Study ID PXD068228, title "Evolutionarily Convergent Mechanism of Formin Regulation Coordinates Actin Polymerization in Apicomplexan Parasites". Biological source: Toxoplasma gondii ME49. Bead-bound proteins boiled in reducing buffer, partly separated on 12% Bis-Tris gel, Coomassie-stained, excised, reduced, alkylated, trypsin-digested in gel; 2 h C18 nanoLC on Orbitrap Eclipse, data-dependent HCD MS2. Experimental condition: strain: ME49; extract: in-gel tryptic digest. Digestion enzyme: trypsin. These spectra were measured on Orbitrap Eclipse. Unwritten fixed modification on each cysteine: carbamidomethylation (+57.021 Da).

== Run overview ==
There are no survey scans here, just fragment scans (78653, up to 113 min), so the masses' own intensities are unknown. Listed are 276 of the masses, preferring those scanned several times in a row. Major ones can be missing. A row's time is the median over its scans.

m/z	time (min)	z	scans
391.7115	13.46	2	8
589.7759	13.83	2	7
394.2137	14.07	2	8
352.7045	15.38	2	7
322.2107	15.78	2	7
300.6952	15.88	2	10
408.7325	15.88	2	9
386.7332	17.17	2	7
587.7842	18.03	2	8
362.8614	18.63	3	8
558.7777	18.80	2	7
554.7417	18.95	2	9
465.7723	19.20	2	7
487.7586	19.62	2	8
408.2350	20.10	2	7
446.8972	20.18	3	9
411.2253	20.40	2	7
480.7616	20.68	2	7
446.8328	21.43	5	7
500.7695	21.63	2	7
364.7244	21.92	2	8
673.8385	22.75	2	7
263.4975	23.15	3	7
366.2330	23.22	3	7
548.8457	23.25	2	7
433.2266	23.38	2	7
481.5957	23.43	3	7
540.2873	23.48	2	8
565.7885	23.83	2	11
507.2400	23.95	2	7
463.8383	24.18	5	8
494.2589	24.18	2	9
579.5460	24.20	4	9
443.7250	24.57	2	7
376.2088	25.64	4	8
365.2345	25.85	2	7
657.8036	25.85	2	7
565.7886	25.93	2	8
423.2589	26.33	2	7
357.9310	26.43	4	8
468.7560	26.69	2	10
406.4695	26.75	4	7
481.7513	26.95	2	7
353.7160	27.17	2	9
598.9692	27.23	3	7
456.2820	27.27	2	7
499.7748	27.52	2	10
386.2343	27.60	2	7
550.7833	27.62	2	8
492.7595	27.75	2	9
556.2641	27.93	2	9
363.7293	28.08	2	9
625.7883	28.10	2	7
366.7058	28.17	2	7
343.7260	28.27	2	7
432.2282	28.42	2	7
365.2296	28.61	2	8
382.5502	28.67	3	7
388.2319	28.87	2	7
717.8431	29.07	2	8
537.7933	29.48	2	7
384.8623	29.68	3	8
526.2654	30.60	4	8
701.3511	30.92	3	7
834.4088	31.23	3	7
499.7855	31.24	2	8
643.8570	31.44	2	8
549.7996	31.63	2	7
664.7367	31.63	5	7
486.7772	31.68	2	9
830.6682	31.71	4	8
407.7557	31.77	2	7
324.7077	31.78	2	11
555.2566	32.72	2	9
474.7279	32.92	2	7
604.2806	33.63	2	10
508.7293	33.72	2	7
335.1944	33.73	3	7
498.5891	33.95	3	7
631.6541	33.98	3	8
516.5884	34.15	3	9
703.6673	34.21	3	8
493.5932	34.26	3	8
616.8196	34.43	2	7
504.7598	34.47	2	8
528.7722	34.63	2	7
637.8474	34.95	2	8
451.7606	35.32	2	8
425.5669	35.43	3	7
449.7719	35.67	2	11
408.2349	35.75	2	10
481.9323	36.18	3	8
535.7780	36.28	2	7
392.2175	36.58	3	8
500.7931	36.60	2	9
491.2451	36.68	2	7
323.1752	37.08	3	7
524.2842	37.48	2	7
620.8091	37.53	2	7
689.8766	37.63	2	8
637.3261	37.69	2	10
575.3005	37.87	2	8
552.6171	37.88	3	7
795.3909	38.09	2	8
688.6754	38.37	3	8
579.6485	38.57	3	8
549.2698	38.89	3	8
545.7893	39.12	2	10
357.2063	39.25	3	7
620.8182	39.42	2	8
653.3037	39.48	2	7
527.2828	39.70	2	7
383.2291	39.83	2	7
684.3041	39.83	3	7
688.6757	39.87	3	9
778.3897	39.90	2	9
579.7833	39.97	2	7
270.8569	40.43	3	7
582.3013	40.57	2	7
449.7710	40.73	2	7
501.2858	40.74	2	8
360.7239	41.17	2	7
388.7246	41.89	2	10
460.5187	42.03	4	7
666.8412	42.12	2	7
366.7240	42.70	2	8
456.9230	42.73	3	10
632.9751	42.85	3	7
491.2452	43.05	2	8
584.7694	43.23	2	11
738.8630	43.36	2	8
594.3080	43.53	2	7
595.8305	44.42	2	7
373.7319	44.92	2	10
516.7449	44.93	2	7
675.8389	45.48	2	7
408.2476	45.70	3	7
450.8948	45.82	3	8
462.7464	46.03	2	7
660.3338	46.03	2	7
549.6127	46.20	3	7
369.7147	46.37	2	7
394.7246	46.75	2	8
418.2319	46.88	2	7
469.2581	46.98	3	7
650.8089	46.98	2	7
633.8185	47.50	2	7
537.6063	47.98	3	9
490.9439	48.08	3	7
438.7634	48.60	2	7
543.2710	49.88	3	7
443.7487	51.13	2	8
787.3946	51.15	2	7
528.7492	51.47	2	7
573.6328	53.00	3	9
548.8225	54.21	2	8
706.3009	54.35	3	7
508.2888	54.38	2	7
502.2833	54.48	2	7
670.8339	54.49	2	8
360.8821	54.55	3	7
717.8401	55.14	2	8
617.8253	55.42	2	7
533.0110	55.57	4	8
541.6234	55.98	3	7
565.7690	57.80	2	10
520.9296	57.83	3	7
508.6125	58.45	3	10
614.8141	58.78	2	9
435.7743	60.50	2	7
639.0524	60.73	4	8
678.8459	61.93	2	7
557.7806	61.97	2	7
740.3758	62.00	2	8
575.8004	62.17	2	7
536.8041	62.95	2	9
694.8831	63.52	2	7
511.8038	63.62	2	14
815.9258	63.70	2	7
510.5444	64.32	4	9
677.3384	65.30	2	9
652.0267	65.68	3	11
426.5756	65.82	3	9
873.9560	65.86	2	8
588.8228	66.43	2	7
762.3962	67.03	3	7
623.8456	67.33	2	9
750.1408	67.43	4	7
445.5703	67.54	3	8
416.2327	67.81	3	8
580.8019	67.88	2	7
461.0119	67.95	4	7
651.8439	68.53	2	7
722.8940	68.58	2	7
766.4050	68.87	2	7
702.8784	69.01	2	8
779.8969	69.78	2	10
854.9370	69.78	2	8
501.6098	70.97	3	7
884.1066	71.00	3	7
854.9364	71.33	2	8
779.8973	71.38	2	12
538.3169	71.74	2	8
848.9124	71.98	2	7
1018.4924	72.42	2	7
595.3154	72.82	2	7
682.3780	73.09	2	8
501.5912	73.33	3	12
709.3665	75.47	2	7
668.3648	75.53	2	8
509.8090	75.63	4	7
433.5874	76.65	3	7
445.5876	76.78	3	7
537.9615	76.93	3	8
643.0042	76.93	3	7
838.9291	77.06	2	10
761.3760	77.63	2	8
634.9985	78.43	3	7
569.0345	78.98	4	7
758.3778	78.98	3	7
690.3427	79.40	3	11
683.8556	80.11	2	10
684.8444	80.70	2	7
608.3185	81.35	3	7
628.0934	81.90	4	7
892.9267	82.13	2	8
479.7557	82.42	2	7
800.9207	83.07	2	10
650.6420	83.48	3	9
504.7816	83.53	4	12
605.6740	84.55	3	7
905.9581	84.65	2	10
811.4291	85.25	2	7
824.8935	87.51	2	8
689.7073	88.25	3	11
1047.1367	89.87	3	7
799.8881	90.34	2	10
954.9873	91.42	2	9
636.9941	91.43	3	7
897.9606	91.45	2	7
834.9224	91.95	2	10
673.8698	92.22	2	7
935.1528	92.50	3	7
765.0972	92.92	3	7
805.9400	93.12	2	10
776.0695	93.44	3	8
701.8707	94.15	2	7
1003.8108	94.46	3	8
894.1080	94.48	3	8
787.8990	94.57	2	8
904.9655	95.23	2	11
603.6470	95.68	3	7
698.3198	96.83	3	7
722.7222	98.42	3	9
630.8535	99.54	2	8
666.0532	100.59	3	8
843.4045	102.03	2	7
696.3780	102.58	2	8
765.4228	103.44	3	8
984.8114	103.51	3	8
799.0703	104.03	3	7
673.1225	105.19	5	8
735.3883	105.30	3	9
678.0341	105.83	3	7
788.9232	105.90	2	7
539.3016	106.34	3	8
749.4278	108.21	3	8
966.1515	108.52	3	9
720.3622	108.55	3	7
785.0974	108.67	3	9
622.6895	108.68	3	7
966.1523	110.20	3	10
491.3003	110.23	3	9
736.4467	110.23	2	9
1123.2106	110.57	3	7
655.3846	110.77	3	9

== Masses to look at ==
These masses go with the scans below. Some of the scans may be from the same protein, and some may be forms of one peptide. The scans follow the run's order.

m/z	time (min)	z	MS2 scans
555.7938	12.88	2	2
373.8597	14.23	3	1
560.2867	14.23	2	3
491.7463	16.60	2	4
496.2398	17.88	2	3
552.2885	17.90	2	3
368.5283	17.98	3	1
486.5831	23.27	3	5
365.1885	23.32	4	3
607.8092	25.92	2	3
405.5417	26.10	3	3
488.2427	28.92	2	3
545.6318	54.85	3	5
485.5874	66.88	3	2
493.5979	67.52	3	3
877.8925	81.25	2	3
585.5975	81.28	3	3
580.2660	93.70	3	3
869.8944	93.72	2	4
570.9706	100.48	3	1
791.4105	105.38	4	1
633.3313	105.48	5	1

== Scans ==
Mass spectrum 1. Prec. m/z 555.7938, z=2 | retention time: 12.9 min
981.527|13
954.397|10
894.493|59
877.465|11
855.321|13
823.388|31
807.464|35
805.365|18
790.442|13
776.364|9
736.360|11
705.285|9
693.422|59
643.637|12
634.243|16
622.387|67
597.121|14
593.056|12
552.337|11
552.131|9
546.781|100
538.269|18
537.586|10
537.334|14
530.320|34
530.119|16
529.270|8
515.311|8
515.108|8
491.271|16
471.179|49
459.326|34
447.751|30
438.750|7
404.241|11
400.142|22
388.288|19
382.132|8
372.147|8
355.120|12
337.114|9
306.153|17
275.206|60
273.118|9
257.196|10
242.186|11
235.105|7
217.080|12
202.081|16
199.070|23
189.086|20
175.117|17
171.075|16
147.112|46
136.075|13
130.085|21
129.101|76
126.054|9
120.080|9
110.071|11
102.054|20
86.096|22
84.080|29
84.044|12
Best hit: ESSNAYAIKK - 99%
Protein: Ribosomal protein RPS5 (RPS5, A0A125YNF9)
Labelled peaks: imm E-H2O 84.04; imm K-NH3 84.08; imm L/I 86.10; a1 102.05; y1-H2O 129.10; y1-NH3 130.09; imm Y 136.08; y1 147.11; a2 189.09; b2-H2O 199.07; SN internal 202.08; b2 217.08; AY internal 235.11; IK internal 242.19; y2-H2O 257.20; SNA internal 273.12; y2 275.21; y3 388.29; b4-H2O 400.14; y7^2 404.24; y8-H2O^2 438.75; y8^2 447.75; y4 459.33; b5-H2O 471.18; y9^2 491.27; prec-H2O^2 546.78; y5 622.39; b6-H2O 634.24; y6 693.42; b7-H2O 705.29; y7-NH3 790.44; y7 807.46; y8-NH3 877.47; y8 894.49; y9 981.53

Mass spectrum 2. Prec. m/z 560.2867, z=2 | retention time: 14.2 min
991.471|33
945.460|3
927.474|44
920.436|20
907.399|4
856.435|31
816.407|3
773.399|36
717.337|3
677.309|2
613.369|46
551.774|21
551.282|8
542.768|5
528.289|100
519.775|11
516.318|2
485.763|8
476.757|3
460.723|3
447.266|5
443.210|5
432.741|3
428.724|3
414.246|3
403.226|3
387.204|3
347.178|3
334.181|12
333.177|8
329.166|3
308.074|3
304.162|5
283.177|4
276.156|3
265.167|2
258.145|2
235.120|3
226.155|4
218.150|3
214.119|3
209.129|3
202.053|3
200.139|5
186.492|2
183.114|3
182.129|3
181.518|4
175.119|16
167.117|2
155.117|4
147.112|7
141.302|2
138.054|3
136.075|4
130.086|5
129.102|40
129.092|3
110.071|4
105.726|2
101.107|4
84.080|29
Best hit: KAM[+15.9949]CPIVER - 99%
Protein: Ribosomal protein RPS5 (RPS5, A0A125YNF9)
Labelled peaks: imm K-NH3 84.08; a1 101.11; y1 175.12; b2-H2O 182.13; b2-NH3 183.11; b2 200.14; b3-CH4SO 283.18; y2 304.16; b3-H2O 329.17; b3 347.18; y6^2 387.20; y3 403.23; y7-CH4SO^2 428.72; b4-CH4SO 443.21; y7^2 460.72; y4 516.32; prec-CH4SO^2 528.29; prec-H2O^2 551.28; prec-NH3^2 551.77; y5 613.37; b6 717.34; y6 773.40; b7 816.41; y7-CH4SO 856.44; y7 920.44; y8-CH4SO 927.47; b8 945.46; y8 991.47

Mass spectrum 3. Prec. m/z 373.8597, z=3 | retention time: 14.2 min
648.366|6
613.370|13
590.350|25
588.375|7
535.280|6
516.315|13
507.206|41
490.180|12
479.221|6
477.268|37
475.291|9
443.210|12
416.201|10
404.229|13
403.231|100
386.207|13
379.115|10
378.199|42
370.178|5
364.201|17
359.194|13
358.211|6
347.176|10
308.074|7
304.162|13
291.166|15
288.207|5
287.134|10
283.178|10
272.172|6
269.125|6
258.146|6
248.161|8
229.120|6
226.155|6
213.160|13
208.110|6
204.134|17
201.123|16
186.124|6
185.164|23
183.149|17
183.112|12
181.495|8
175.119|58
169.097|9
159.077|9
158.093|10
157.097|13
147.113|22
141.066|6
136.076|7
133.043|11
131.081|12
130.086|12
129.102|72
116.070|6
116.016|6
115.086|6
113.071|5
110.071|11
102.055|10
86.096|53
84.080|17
Same neutral mass as scan 2, in a different charge state and at about the same time. The peaks in common include scan 2's b3, y1, y2, y3, y4 and y5.
Best hit: KAM[+15.9949]CPIVER - 99%
Protein: Ribosomal protein RPS5 (RPS5, A0A125YNF9)
Labelled peaks: imm K-NH3 84.08; imm L/I 86.10; imm E 102.06; imm C(cam) 133.04; y1-NH3 158.09; y1 175.12; b2-NH3 183.11; IV-CO internal 185.16; VE-CO internal 201.12; IV internal 213.16; VE internal 229.12; b3-CH4SO 283.18; y2-NH3 287.13; y2 304.16; M[+15.9949]C internal 308.07; b3 347.18; y6-H2O^2 378.20; y3-NH3 386.21; y3 403.23; b4-CH4SO 443.21; b4-NH3 490.18; b4 507.21; y4 516.32; y5 613.37

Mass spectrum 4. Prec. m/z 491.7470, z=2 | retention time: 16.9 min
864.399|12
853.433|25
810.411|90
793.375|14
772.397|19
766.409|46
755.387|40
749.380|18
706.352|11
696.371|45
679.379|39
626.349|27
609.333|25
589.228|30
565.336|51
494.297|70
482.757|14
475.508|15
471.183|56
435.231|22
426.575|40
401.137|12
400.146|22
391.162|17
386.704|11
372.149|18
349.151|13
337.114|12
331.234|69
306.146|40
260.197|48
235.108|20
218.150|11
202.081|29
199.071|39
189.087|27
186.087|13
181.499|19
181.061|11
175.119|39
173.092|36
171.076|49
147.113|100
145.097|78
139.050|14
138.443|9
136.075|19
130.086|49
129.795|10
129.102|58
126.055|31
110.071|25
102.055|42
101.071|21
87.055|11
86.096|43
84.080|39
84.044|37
Compared with scan 1, the neutral mass is about 128.09 Da lighter. Recurring here: that scan's y1. Moved by the same mass: scan 1's y3 to 260.20 (y2 here), y4 to 331.23 (y3 here), y5 to 494.30 (y4 here), y6 to 565.34 (y5 here), y7 to 679.38 (y6 here).
Best hit: ESSNAYAIK - 99%
Protein: Ribosomal protein RPS5 (RPS5, A0A125YNF9)
Labelled peaks: imm E-H2O 84.04; imm K-NH3 84.08; imm L/I 86.10; imm N 87.06; a1 102.06; y1-H2O 129.10; y1-NH3 130.09; imm Y 136.08; y1 147.11; NA internal 186.09; a2 189.09; b2-H2O 199.07; SN internal 202.08; AY internal 235.11; y2 260.20; AYA internal 306.15; y3 331.23; NAY internal 349.15; b4-H2O 400.15; b5-H2O 471.18; y4 494.30; y5 565.34; y6 679.38; y7-NH3 749.38; y7 766.41

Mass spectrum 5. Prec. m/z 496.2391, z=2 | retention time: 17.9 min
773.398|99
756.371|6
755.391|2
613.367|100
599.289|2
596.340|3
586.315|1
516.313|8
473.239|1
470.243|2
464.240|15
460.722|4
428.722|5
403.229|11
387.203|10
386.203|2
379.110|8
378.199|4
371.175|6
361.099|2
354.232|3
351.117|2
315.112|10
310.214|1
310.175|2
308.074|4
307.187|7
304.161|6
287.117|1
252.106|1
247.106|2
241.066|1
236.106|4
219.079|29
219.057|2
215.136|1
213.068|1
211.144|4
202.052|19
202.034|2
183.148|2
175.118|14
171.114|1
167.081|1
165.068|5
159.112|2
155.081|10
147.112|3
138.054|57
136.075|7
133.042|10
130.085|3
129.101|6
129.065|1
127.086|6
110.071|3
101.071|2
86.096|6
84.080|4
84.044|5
Compared with scan 3, this peptide measures about 128.09 Da lighter. Shared peaks include scan 3's y1, y2, y3, y4 and y5. Shifted by that mass: scan 3's b3 to 219.08 (b2 here), b4 to 379.11 (b3 here).
Best hit: AM[+15.9949]CPIVER - 99%
Protein: Ribosomal protein RPS5 (RPS5, A0A125YNF9)
Labelled peaks: imm E-H2O 84.04; imm L/I 86.10; imm C(cam) 133.04; b2-CH4SO 155.08; y1 175.12; PI-CO internal 183.15; PI internal 211.14; b2 219.08; y2 304.16; y5^2 307.19; M[+15.9949]C internal 308.07; PIV internal 310.21; b3-CH4SO 315.11; a3 351.12; b3-H2O 361.10; CPI internal 371.18; y6-H2O^2 378.20; b3 379.11; y3-NH3 386.20; y6^2 387.20; y3 403.23; y7-CH4SO^2 428.72; y7^2 460.72; prec-CH4SO^2 464.24; CPIV internal 470.24; y4 516.31; y5-NH3 596.34; y5 613.37; y6-H2O 755.39; y6-NH3 756.37; y6 773.40

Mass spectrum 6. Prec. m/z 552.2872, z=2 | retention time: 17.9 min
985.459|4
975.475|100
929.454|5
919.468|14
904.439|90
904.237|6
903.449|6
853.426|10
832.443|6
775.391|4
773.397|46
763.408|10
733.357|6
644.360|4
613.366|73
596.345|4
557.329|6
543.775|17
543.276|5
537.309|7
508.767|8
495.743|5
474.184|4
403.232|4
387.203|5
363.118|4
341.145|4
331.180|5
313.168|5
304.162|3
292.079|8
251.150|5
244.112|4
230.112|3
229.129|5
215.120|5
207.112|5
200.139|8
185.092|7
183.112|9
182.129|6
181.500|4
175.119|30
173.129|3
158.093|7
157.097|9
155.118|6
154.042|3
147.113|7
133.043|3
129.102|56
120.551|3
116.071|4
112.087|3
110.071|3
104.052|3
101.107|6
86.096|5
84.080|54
Compared with scan 3, this peptide measures about 16.00 Da lighter. Recurring here: that scan's y1, y2, y3 and y5. Moved by the same mass: scan 3's b3 to 331.18.
Best hit: KAMCPIVER - 99%
Protein: Ribosomal protein RPS5 (RPS5, A0A125YNF9)
Labelled peaks: imm K-NH3 84.08; imm L/I 86.10; a1 101.11; imm M 104.05; imm R-NH3 112.09; imm C(cam) 133.04; y1-NH3 158.09; y1 175.12; b2-H2O 182.13; b2-NH3 183.11; b2 200.14; MC internal 292.08; y2 304.16; b3-H2O 313.17; b3 331.18; AMC internal 363.12; y6^2 387.20; y3 403.23; b4-NH3 474.18; prec-NH3^2 543.78; y5-NH3 596.35; y5 613.37; y6 773.40; y7 904.44; b8 929.45; y8 975.48

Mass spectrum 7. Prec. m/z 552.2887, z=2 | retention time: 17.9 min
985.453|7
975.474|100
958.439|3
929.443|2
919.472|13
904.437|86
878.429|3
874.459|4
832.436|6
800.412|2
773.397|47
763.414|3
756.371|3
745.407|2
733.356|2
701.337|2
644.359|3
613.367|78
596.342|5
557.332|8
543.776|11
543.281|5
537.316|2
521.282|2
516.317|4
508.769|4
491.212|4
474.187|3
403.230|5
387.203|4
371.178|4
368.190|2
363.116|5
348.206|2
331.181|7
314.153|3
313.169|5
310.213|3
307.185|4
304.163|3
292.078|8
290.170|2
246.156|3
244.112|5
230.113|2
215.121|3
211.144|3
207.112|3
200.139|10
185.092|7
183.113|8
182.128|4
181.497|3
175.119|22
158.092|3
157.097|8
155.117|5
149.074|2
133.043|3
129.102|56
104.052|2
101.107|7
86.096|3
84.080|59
Same precursor as scan 6 and at about the same time. Shared peaks include that scan's y1, y2, y3, y5, y6, y6^2, y7 and y8.
Best hit: KAMCPIVER - 99%
Protein: Ribosomal protein RPS5 (RPS5, A0A125YNF9)
Labelled peaks: imm K-NH3 84.08; imm L/I 86.10; a1 101.11; imm M 104.05; imm C(cam) 133.04; y1-NH3 158.09; y1 175.12; b2-H2O 182.13; b2-NH3 183.11; b2 200.14; PI internal 211.14; MC internal 292.08; y2 304.16; y5^2 307.19; PIV internal 310.21; b3-H2O 313.17; b3-NH3 314.15; b3 331.18; AMC internal 363.12; y6^2 387.20; y3 403.23; b4-NH3 474.19; b4 491.21; y4 516.32; prec-H2O^2 543.28; prec-NH3^2 543.78; y5-NH3 596.34; y5 613.37; b6 701.34; y6-NH3 756.37; y6 773.40; b7 800.41; y7 904.44; y8-NH3 958.44; y8 975.47

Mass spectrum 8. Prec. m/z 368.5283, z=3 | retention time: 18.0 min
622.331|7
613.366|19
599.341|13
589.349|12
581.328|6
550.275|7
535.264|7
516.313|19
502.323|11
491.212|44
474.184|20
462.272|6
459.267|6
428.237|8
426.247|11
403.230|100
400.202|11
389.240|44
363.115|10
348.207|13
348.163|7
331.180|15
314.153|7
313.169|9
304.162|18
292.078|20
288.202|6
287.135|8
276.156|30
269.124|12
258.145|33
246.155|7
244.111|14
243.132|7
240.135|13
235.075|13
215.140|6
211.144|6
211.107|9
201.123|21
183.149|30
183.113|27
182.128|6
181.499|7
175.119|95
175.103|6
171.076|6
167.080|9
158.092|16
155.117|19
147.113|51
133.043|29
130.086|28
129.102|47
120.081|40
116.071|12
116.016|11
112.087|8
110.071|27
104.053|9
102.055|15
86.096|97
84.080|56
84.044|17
The same neutral mass as scan 7, at another charge and at about the same time. Recurring here: that scan's b3, b4, y1, y2, y3, y4 and y5.
Best hit: KAMCPIVER - 99%
Protein: Ribosomal protein RPS5 (RPS5, A0A125YNF9)
Labelled peaks: imm E-H2O 84.04; imm K-NH3 84.08; imm L/I 86.10; imm E 102.06; imm M 104.05; imm R-NH3 112.09; imm C(cam) 133.04; y1-NH3 158.09; y1 175.12; b2-H2O 182.13; b2-NH3 183.11; y2-NH3 287.14; y2 304.16; b3-H2O 313.17; b3-NH3 314.15; b3 331.18; AMC internal 363.12; y3 403.23; b4-NH3 474.18; b4 491.21; y4 516.31; y5 613.37

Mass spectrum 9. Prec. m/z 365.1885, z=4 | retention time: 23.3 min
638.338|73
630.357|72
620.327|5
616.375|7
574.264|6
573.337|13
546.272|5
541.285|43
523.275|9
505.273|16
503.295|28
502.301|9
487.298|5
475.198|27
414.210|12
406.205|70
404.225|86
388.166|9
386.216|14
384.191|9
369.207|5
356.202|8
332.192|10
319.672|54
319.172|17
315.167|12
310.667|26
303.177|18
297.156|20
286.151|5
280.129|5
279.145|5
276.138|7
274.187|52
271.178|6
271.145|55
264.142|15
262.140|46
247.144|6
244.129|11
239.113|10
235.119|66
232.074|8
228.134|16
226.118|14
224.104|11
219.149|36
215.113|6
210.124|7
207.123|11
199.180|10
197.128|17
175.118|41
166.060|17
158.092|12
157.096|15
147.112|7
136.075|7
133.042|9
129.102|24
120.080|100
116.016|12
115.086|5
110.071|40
Best hit: DKACVFVPHTAGR - 99%
Protein: Ribosomal protein RPS5 (RPS5, A0A125YNF9)
Labelled peaks: imm H 110.07; imm F 120.08; imm C(cam) 133.04; y1-NH3 158.09; y1 175.12; VP internal 197.13; PH-CO internal 207.12; y2-NH3 215.11; VF-CO internal 219.15; b2-H2O 226.12; AC internal 232.07; PH internal 235.12; HT internal 239.11; b2 244.13; VF internal 247.14; y5-H2O^2 262.14; y5^2 271.15; y3-NH3 286.15; b3-H2O 297.16; y3 303.18; y6-H2O^2 310.67; b3 315.17; y6^2 319.67; y7^2 369.21; y4-H2O 386.22; y4 404.23; b4 475.20; y5-H2O 523.28; y5 541.29; a5 546.27; b5 574.26; y6-H2O 620.33; y6 638.34
Probable second peptide in the scan: VGALDVR [z=2] - b2 157.10; b3 228.13; y2 274.19; y4 502.30; y5 573.34; y6 630.36

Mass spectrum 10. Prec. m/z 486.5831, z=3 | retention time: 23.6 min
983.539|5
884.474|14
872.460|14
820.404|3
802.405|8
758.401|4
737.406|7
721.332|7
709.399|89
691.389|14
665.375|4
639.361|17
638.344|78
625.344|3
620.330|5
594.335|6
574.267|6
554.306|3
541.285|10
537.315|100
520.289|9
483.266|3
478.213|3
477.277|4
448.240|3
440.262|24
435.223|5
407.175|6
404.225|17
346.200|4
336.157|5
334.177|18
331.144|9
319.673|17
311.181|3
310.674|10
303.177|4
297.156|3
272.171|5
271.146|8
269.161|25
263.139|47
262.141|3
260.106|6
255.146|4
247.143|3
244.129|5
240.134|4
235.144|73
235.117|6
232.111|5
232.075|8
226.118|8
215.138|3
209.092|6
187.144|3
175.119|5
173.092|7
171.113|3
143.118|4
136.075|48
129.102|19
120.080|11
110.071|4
Same neutral mass as scan 9, in a different charge state and at about the same time. Recurring here: that scan's b2, b5, y1, y3, y4, y5, y5^2 and y6^2.
Best hit: DKACVFVPHTAGR - 99%
Protein: Ribosomal protein RPS5 (RPS5, A0A125YNF9)
Labelled peaks: imm H 110.07; imm F 120.08; y1 175.12; b2-H2O 226.12; b2 244.13; y5-H2O^2 262.14; y5^2 271.15; b3-H2O 297.16; y3 303.18; y6^2 319.67; ACV internal 331.14; y4 404.23; CVF internal 407.18; y12^3 448.24; ACVF internal 478.21; y9-H2O^2 483.27; y5 541.29; b5 574.27; y6-H2O 620.33; b6 721.33; y7 737.41; b7 820.40; y8 884.47; y9 983.54

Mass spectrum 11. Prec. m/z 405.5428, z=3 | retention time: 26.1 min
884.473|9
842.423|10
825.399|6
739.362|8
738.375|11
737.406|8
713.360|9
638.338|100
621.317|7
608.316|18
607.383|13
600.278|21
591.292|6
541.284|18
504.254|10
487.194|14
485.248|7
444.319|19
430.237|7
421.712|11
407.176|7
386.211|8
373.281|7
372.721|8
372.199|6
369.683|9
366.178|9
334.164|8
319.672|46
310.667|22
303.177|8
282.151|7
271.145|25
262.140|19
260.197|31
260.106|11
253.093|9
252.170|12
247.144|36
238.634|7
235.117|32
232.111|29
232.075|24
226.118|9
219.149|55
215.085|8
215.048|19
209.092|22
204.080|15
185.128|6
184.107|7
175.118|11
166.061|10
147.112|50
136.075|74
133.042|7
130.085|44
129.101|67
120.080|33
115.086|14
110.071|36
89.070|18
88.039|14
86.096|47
Against scan 9, the neutral mass is about 243.12 Da lighter. Shared peaks include scan 9's y1, y3, y5, y5^2, y6 and y6^2. Shifted by that mass: that scan's b4 to 232.08 (b2 here).
Best hit: ACVFVPHTAGR - 99%
Protein: Ribosomal protein RPS5 (RPS5, A0A125YNF9)
Labelled peaks: imm H 110.07; imm F 120.08; imm C(cam) 133.04; y1 175.12; a2 204.08; b2 232.08; y5-H2O^2 262.14; y5^2 271.15; y3 303.18; y6-H2O^2 310.67; y6^2 319.67; y4-H2O 386.21; CVF internal 407.18; y5 541.28; y6 638.34; y7 737.41; y8 884.47

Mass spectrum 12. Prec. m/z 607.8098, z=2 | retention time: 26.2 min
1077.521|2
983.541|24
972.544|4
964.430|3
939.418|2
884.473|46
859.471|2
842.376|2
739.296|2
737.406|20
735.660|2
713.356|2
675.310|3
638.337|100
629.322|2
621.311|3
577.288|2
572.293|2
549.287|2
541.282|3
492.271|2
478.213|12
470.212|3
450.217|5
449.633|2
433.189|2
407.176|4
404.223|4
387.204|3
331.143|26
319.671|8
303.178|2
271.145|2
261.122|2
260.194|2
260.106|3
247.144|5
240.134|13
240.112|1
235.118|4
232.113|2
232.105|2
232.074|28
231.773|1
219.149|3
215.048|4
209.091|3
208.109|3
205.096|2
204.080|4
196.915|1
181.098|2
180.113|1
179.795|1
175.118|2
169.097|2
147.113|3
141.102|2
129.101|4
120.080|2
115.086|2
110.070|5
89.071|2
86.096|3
Same neutral mass as scan 11, at another charge and at about the same time. Recurring here: scan 11's y1, y3, y5, y5^2, y6, y6^2, y7 and y8.
Best hit: ACVFVPHTAGR - 99%
Protein: Ribosomal protein RPS5 (RPS5, A0A125YNF9)
Labelled peaks: imm H 110.07; imm F 120.08; y1 175.12; a2 204.08; VF-CO internal 219.15; b2 232.07; CV-CO internal 232.11; PH internal 235.12; VF internal 247.14; CV internal 260.11; y5^2 271.15; y3 303.18; y6^2 319.67; b3 331.14; y4-NH3 387.20; y4 404.22; CVF internal 407.18; a4 450.22; b4 478.21; y9^2 492.27; y5 541.28; a5 549.29; y10^2 572.29; b5 577.29; y6-NH3 621.31; y6 638.34; y7 737.41; y8 884.47; y9 983.54

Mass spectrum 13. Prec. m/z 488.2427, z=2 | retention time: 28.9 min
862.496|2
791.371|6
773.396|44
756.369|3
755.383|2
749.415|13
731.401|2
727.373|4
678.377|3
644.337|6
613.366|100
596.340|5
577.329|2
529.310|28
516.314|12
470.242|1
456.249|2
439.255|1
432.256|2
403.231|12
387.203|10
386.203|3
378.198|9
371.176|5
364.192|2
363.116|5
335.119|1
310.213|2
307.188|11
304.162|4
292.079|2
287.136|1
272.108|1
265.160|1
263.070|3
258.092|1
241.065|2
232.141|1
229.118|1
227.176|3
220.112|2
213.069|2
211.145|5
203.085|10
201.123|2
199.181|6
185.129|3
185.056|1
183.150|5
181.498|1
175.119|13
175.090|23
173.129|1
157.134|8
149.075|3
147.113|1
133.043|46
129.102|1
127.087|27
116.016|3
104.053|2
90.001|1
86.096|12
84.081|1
Against scan 5, this peptide measures about 15.99 Da lighter. Recurring here: that scan's y1, y2, y3, y4, y5, y5^2, y6 and y6^2. Shifted by that mass: that scan's b2 to 203.09, b3 to 363.12.
Best hit: AMCPIVER - 99%
Protein: Ribosomal protein RPS5 (RPS5, A0A125YNF9)
Labelled peaks: imm L/I 86.10; imm M 104.05; imm C(cam) 133.04; a2 175.09; y1 175.12; PI-CO internal 183.15; VE-CO internal 201.12; b2 203.09; PI internal 211.15; VE internal 229.12; CP internal 258.09; y2-NH3 287.14; MC internal 292.08; y2 304.16; y5^2 307.19; PIV internal 310.21; a3 335.12; b3 363.12; CPI internal 371.18; y6-H2O^2 378.20; y3-NH3 386.20; y6^2 387.20; y3 403.23; PIVE internal 439.26; CPIV internal 470.24; y4 516.31; y5-NH3 596.34; y5 613.37; y6-H2O 755.38; y6-NH3 756.37; y6 773.40
Probable second peptide in the scan: ALM[+15.9949]DPSLGR [z=2] - b2 185.13; y2 232.14; y4 432.26; y5 529.31; y6 644.34; y7 791.37

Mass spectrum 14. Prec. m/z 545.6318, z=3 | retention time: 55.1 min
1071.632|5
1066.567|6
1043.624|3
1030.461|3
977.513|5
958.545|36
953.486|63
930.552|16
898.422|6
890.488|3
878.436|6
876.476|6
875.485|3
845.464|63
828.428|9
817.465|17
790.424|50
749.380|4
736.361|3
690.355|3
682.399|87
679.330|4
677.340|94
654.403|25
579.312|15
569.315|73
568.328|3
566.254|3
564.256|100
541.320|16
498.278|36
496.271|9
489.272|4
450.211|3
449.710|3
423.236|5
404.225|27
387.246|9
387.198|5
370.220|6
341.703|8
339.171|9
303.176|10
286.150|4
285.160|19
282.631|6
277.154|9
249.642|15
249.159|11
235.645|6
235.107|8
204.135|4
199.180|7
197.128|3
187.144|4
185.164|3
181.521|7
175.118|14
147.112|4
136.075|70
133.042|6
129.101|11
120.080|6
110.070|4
Best hit: RVNQAIYLICTGAR - 99%
Protein: Ribosomal protein RPS5 (RPS5, A0A125YNF9)
Labelled peaks: b2-NH3^2 120.08; imm C(cam) 133.04; imm Y 136.08; y1 175.12; IY-CO internal 249.16; b4^2 249.64; IY internal 277.15; y5^2 282.63; b5^2 285.16; y3-NH3 286.15; y3 303.18; y6^2 339.17; b6^2 341.70; b3 370.22; y4-NH3 387.20; y4 404.23; b7^2 423.24; b4 498.28; a5 541.32; y5 564.26; b5 569.32; a6 654.40; y6 677.34; b6 682.40; y12^2 690.36; y7 790.42; a7 817.47; b7-NH3 828.43; b7 845.46; a8 930.55; y8 953.49; b8 958.55; y9 1066.57; b9 1071.63

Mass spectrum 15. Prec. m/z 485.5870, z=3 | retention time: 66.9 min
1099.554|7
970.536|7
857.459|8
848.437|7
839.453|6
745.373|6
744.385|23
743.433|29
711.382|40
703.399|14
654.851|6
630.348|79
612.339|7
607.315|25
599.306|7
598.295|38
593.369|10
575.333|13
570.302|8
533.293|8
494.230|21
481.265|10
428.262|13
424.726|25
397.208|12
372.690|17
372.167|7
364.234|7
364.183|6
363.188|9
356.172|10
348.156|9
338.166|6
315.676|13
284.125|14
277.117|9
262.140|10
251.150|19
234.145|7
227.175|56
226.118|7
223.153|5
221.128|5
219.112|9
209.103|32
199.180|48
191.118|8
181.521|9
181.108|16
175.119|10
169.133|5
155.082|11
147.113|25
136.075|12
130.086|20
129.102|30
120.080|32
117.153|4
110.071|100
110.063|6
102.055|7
Best hit: HAFEIIHLMTDK - 99%
Protein: Ribosomal protein RPS5 (RPS5, A0A125YNF9)
Labelled peaks: imm E 102.06; imm H 110.07; imm F 120.08; y1-H2O 129.10; y1-NH3 130.09; y1 147.11; a2 181.11; AF-CO internal 191.12; II-CO internal 199.18; b2 209.10; AF internal 219.11; IH-CO internal 223.15; II internal 227.18; IH internal 251.15; y2 262.14; FE internal 277.12; b3-H2O 338.17; AFE internal 348.16; b3 356.17; y3 363.19; y6-NH3^2 364.18; IIH internal 364.23; y6^2 372.69; b7^2 424.73; b8^2 481.27; y4 494.23; a5 570.30; b5 598.30; y5 607.32; b6 711.38; y6 744.39; y7-H2O 839.45; b7 848.44; y7 857.46; y8 970.54

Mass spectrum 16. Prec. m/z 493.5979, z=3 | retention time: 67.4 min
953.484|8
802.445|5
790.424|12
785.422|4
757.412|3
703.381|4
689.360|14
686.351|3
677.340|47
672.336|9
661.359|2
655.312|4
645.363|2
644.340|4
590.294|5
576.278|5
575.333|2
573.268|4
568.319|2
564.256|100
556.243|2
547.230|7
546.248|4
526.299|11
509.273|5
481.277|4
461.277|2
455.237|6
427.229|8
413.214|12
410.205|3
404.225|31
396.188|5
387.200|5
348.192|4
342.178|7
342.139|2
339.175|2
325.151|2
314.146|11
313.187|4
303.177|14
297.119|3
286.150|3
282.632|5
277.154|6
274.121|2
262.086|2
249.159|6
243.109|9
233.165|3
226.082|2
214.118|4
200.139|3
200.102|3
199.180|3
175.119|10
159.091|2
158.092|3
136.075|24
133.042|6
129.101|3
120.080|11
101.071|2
Compared with scan 14, the neutral mass is about 156.10 Da lighter. Shared peaks include that scan's y3, y4, y5, y5^2, y6, y6^2, y7 and y8. Moved by the same mass: scan 14's b3 to 214.12 (b2 here), b4 to 342.18 (b3 here), b5 to 413.21 (b4 here), b6 to 526.30 (b5 here), b7 to 689.36 (b6 here).
Best hit: VNQAIYLICTGAR - 99%
Protein: Ribosomal protein RPS5 (RPS5, A0A125YNF9)
Labelled peaks: imm Q 101.07; imm C(cam) 133.04; imm Y 136.08; y1-NH3 158.09; y1 175.12; QA internal 200.10; b2 214.12; NQ internal 243.11; IY-CO internal 249.16; CT internal 262.09; y5-NH3^2 274.12; IY internal 277.15; y5^2 282.63; y3-NH3 286.15; y3 303.18; QAI internal 313.19; NQA internal 314.15; b3-NH3 325.15; y6^2 339.18; b3 342.18; AIY internal 348.19; y4-NH3 387.20; b4-NH3 396.19; y4 404.23; b4 413.21; NQAI internal 427.23; AIYL internal 461.28; b5-NH3 509.27; b5 526.30; y5-H2O 546.25; y5-NH3 547.23; y5 564.26; b6-NH3 672.34; y6 677.34; b6 689.36; b7-NH3 785.42; y7 790.42; b7 802.45; y8 953.48

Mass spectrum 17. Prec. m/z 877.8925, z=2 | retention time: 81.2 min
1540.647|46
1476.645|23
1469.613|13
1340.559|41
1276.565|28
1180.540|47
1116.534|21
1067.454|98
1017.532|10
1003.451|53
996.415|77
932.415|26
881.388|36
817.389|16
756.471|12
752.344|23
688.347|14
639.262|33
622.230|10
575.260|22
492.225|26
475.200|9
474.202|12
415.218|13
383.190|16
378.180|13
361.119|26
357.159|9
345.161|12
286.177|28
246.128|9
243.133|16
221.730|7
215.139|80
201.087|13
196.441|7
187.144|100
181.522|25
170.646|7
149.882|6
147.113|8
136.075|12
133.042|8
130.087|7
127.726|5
Best hit: TIAECLADEIM[+15.9949]NCAK - 99%
Protein: Ribosomal protein RPS5 (RPS5, A0A125YNF9)
Labelled peaks: y1-NH3 130.09; imm C(cam) 133.04; y1 147.11; a2 187.14; AE internal 201.09; b2 215.14; EI internal 243.13; b3 286.18; CLA internal 345.16; AEC internal 361.12; y3 378.18; b4 415.22; IAEC internal 474.20; y4-NH3 475.20; y4 492.23; y5-CH4SO 575.26; y5-NH3 622.23; y5 639.26; y6-CH4SO 688.35; y6 752.34; y7-CH4SO 817.39; y7 881.39; y8-CH4SO 932.42; y8 996.42; b9 1003.45; y9 1067.45; b10 1116.53; y10 1180.54; y11-CH4SO 1276.57; y11 1340.56; y12 1469.61; y13-CH4SO 1476.65; y13 1540.65

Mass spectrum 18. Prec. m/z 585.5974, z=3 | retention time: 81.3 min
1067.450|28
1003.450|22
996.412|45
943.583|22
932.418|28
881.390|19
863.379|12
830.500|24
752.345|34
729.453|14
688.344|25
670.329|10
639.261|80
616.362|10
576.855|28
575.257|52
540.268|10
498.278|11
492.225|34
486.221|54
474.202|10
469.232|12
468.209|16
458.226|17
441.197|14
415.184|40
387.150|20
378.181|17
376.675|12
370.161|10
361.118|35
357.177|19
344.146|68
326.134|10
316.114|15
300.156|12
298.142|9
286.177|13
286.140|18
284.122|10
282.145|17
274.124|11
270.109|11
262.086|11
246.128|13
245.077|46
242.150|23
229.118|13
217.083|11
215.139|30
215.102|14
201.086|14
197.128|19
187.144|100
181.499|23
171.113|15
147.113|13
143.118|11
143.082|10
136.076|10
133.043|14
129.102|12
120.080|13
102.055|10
Same neutral mass as scan 17, in a different charge state and at about the same time. The peaks in common include that scan's y1, y3, y4, y5, y6, y7, y8 and y9.
Best hit: TIAECLADEIM[+15.9949]NCAK - 99%
Protein: Ribosomal protein RPS5 (RPS5, A0A125YNF9)
Labelled peaks: imm E 102.06; y1-H2O 129.10; imm C(cam) 133.04; y1 147.11; a2 187.14; b2-H2O 197.13; AE internal 201.09; b2 215.14; DE-CO internal 217.08; DE internal 245.08; CL-CO internal 246.13; M[+15.9949]N internal 262.09; CL internal 274.12; b3 286.18; LAD internal 300.16; ADE internal 316.11; AEC internal 361.12; y6^2 376.68; y3 378.18; y7^2 441.20; IAEC internal 474.20; y4 492.23; b5 575.26; y5 639.26; b6-H2O 670.33; b6 688.34; y6 752.35; y7-H2O 863.38; y7 881.39; y8-CH4SO 932.42; y8 996.41; b9 1003.45; y9 1067.45

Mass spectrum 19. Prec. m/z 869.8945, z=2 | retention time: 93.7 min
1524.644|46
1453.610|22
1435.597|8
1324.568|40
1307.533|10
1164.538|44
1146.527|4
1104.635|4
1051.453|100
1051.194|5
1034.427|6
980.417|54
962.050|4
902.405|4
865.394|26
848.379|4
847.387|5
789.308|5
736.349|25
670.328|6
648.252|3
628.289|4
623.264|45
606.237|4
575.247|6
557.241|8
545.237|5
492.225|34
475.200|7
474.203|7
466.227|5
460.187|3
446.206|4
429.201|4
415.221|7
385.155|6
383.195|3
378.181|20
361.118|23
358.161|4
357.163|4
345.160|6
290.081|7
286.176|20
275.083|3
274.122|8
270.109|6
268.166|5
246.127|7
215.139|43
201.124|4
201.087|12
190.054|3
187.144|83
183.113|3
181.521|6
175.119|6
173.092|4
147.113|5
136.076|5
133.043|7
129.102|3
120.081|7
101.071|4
Against scan 18, the neutral mass is about 16.00 Da lighter. Recurring here: scan 18's b2, b3, b5, y1, y3 and y4. Shifted by that mass: that scan's y5 to 623.26, y6 to 736.35, y7 to 865.39, y8 to 980.42, y9 to 1051.45.
Best hit: TIAECLADEIMNCAK - 99%
Protein: Ribosomal protein RPS5 (RPS5, A0A125YNF9)
Labelled peaks: y1-H2O 129.10; imm C(cam) 133.04; y1 147.11; AE-CO internal 173.09; a2 187.14; AE internal 201.09; y2-NH3 201.12; b2 215.14; CL-CO internal 246.13; b3-H2O 268.17; CL internal 274.12; NC internal 275.08; b3 286.18; EC internal 290.08; CLA internal 345.16; DEI internal 358.16; AEC internal 361.12; y3 378.18; b4 415.22; LADE internal 429.20; CLAD internal 460.19; IAEC internal 474.20; y4-NH3 475.20; y4 492.23; b5-H2O 557.24; b5 575.25; y5-NH3 606.24; y5 623.26; b6-H2O 670.33; y6 736.35; y7-H2O 847.39; y7 865.39; y8 980.42; y9-NH3 1034.43; y9 1051.45; y10-H2O 1146.53; y10 1164.54; y11-NH3 1307.53; y11 1324.57; y12-H2O 1435.60; y12 1453.61; y13 1524.64

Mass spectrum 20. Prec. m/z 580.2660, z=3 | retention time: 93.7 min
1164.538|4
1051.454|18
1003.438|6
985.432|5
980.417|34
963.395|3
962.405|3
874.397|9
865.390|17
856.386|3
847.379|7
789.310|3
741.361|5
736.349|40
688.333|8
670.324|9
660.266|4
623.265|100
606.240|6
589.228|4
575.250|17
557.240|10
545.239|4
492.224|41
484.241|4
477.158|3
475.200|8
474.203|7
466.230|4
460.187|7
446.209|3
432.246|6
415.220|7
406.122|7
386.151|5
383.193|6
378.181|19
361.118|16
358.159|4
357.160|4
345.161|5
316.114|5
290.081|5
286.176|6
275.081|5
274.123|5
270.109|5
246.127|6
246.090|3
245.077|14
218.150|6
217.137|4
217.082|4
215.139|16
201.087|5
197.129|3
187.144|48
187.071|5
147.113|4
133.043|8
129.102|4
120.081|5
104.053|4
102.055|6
The same neutral mass as scan 19, in a different charge state and at about the same time. Recurring here: that scan's y3, y4, y5, y6, y7, y8, y9 and y10.
Best hit: TIAECLADEIMNCAK - 99%
Protein: Ribosomal protein RPS5 (RPS5, A0A125YNF9)
Labelled peaks: imm E 102.06; imm M 104.05; y1-H2O 129.10; imm C(cam) 133.04; y1 147.11; AD internal 187.07; a2 187.14; b2-H2O 197.13; AE internal 201.09; b2 215.14; DE-CO internal 217.08; y2 218.15; DE internal 245.08; MN internal 246.09; CL-CO internal 246.13; CL internal 274.12; NC internal 275.08; b3 286.18; EC internal 290.08; ADE internal 316.11; CLA internal 345.16; DEI internal 358.16; AEC internal 361.12; y3 378.18; MNC internal 406.12; b4 415.22; CLAD internal 460.19; IAEC internal 474.20; y4-NH3 475.20; MNCA internal 477.16; y4 492.22; b5-H2O 557.24; b5 575.25; y5-NH3 606.24; y5 623.27; b6-H2O 670.32; b6 688.33; y6 736.35; b7-H2O 741.36; y7-H2O 847.38; b8-H2O 856.39; y7 865.39; b8 874.40; y8-H2O 962.41; y8-NH3 963.40; y8 980.42; b9-H2O 985.43; b9 1003.44; y9 1051.45; y10 1164.54

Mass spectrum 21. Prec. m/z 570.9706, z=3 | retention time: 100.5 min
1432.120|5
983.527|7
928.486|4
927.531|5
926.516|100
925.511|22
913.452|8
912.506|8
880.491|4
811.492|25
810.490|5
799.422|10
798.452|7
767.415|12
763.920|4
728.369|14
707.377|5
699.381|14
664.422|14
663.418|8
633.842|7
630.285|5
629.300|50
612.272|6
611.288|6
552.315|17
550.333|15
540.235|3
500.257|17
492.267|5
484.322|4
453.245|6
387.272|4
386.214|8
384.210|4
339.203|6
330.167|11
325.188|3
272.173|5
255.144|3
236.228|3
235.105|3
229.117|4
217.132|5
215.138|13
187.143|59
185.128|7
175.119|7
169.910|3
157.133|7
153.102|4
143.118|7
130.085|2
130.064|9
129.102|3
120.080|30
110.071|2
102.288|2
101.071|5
Best hit: NPIQVFVNAVENGGPR - 99%
Protein: Ribosomal protein RPS5 (RPS5, A0A125YNF9)
Labelled peaks: imm Q 101.07; imm F 120.08; y1 175.12; y2-NH3 255.14; y2 272.17; b3 325.19; PIQ internal 339.20; y4 386.21; b4 453.25; y5 500.26; b5 552.32; y6-H2O 611.29; y6-NH3 612.27; y6 629.30; b6 699.38; y7 728.37; b7 798.45; b8 912.51; y9 913.45; b9 983.53

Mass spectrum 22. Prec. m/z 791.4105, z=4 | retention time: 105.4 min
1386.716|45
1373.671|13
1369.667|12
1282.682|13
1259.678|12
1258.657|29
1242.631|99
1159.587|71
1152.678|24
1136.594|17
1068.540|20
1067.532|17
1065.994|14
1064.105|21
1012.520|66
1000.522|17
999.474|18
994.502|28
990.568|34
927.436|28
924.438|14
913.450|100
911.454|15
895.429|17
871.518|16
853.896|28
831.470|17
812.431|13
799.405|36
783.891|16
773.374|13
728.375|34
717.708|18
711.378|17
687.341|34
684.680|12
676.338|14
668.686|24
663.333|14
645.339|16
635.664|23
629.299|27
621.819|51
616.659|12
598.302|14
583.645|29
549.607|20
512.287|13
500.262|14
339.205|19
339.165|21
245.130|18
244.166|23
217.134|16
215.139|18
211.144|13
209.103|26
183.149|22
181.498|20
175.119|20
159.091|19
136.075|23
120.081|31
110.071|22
Against scan 21, this peptide measures about 1451.72 Da heavier. The peaks in common include that scan's y1, y5, y6, y7 and y9.
Best hit: HAFEIIHLM[+15.9949]TDKNPIQVFVNAVENGGPR - 99%
Protein: Ribosomal protein RPS5 (RPS5, A0A125YNF9)
Labelled peaks: imm H 110.07; imm F 120.08; y1 175.12; PI-CO internal 183.15; b2 209.10; PI internal 211.14; PIQ internal 339.21; y5 500.26; b5 598.30; y6 629.30; b16^3 635.66; b17^3 668.69; b6 711.38; b18^3 717.71; y7 728.38; b13^2 783.89; y8 799.41; b21^3 812.43; y9-H2O 895.43; y9 913.45; y10-H2O 994.50; y10 1012.52; b18-NH3^2 1067.53; y11 1159.59; y12 1258.66; y13 1386.72

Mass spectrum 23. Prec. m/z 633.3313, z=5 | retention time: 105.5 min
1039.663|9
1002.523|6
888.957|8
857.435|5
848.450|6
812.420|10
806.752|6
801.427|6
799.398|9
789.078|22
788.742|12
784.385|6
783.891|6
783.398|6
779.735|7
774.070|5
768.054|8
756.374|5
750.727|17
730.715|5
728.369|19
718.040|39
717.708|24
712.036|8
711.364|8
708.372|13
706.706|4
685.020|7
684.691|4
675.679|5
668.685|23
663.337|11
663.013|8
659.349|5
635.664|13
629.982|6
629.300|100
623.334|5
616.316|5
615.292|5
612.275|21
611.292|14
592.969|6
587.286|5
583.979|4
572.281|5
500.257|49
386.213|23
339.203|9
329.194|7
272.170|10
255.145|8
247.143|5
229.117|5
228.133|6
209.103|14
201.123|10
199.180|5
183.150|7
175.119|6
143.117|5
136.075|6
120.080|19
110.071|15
Same neutral mass as scan 22, at another charge and at about the same time. The peaks in common include scan 22's b17^3, b18^3, b21^3, y1, y5, y6, y7 and y8.
Best hit: HAFEIIHLM[+15.9949]TDKNPIQVFVNAVENGGPR - 99%
Protein: Ribosomal protein RPS5 (RPS5, A0A125YNF9)
Labelled peaks: imm H 110.07; imm F 120.08; y1 175.12; VE-CO internal 201.12; b2 209.10; QV internal 228.13; VE internal 229.12; VF internal 247.14; y2-NH3 255.15; y2 272.17; y3 329.19; PIQ internal 339.20; y4 386.21; y5 500.26; b15^3 592.97; y6-H2O 611.29; y6-NH3 612.28; y6 629.30; b16^3 635.66; b17^3 668.69; b18^3 717.71; b18^3 M+1 718.04; y7 728.37; b19^3 750.73; b13^2 783.89; b20^3 788.74; b20^3 M+1 789.08; y8 799.40; b21^3 812.42; b7 848.45; b15^2 888.96; b17^2 1002.52

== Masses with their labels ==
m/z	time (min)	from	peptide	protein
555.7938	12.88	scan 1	ESSNAYAIKK	RPS5
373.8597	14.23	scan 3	KAM[+15.9949]CPIVER	RPS5
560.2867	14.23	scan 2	KAM[+15.9949]CPIVER	RPS5
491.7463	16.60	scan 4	ESSNAYAIK	RPS5
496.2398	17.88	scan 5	AM[+15.9949]CPIVER	RPS5
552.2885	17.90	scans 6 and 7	KAMCPIVER	RPS5
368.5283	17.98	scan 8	KAMCPIVER	RPS5
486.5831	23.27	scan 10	DKACVFVPHTAGR	RPS5
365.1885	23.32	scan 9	DKACVFVPHTAGR	RPS5
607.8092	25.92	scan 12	ACVFVPHTAGR	RPS5
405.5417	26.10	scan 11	ACVFVPHTAGR	RPS5
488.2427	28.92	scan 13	AMCPIVER	RPS5
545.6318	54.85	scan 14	RVNQAIYLICTGAR	RPS5
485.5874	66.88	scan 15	HAFEIIHLMTDK	RPS5
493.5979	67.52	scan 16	VNQAIYLICTGAR	RPS5
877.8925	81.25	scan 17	TIAECLADEIM[+15.9949]NCAK	RPS5
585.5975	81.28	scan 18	TIAECLADEIM[+15.9949]NCAK	RPS5
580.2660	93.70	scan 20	TIAECLADEIMNCAK	RPS5
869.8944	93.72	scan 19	TIAECLADEIMNCAK	RPS5
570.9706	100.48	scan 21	NPIQVFVNAVENGGPR	RPS5
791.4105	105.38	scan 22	HAFEIIHLM[+15.9949]TDKNPIQVFVNAVENGGPR	RPS5
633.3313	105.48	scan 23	HAFEIIHLM[+15.9949]TDKNPIQVFVNAVENGGPR	RPS5

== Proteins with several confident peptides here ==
- Scans 1, 2, 3, 4, 5, 6, 7, 8, 9, 10, 11, 12, 13, 14, 15, 16, 17, 18, 19, 20, 21, 22 and 23: 12 peptides of Ribosomal protein RPS5 (RPS5, A0A125YNF9). These scans cover residues 31-43, 51-59, 83-110, 134-147 and 156-180 of its 192 residues.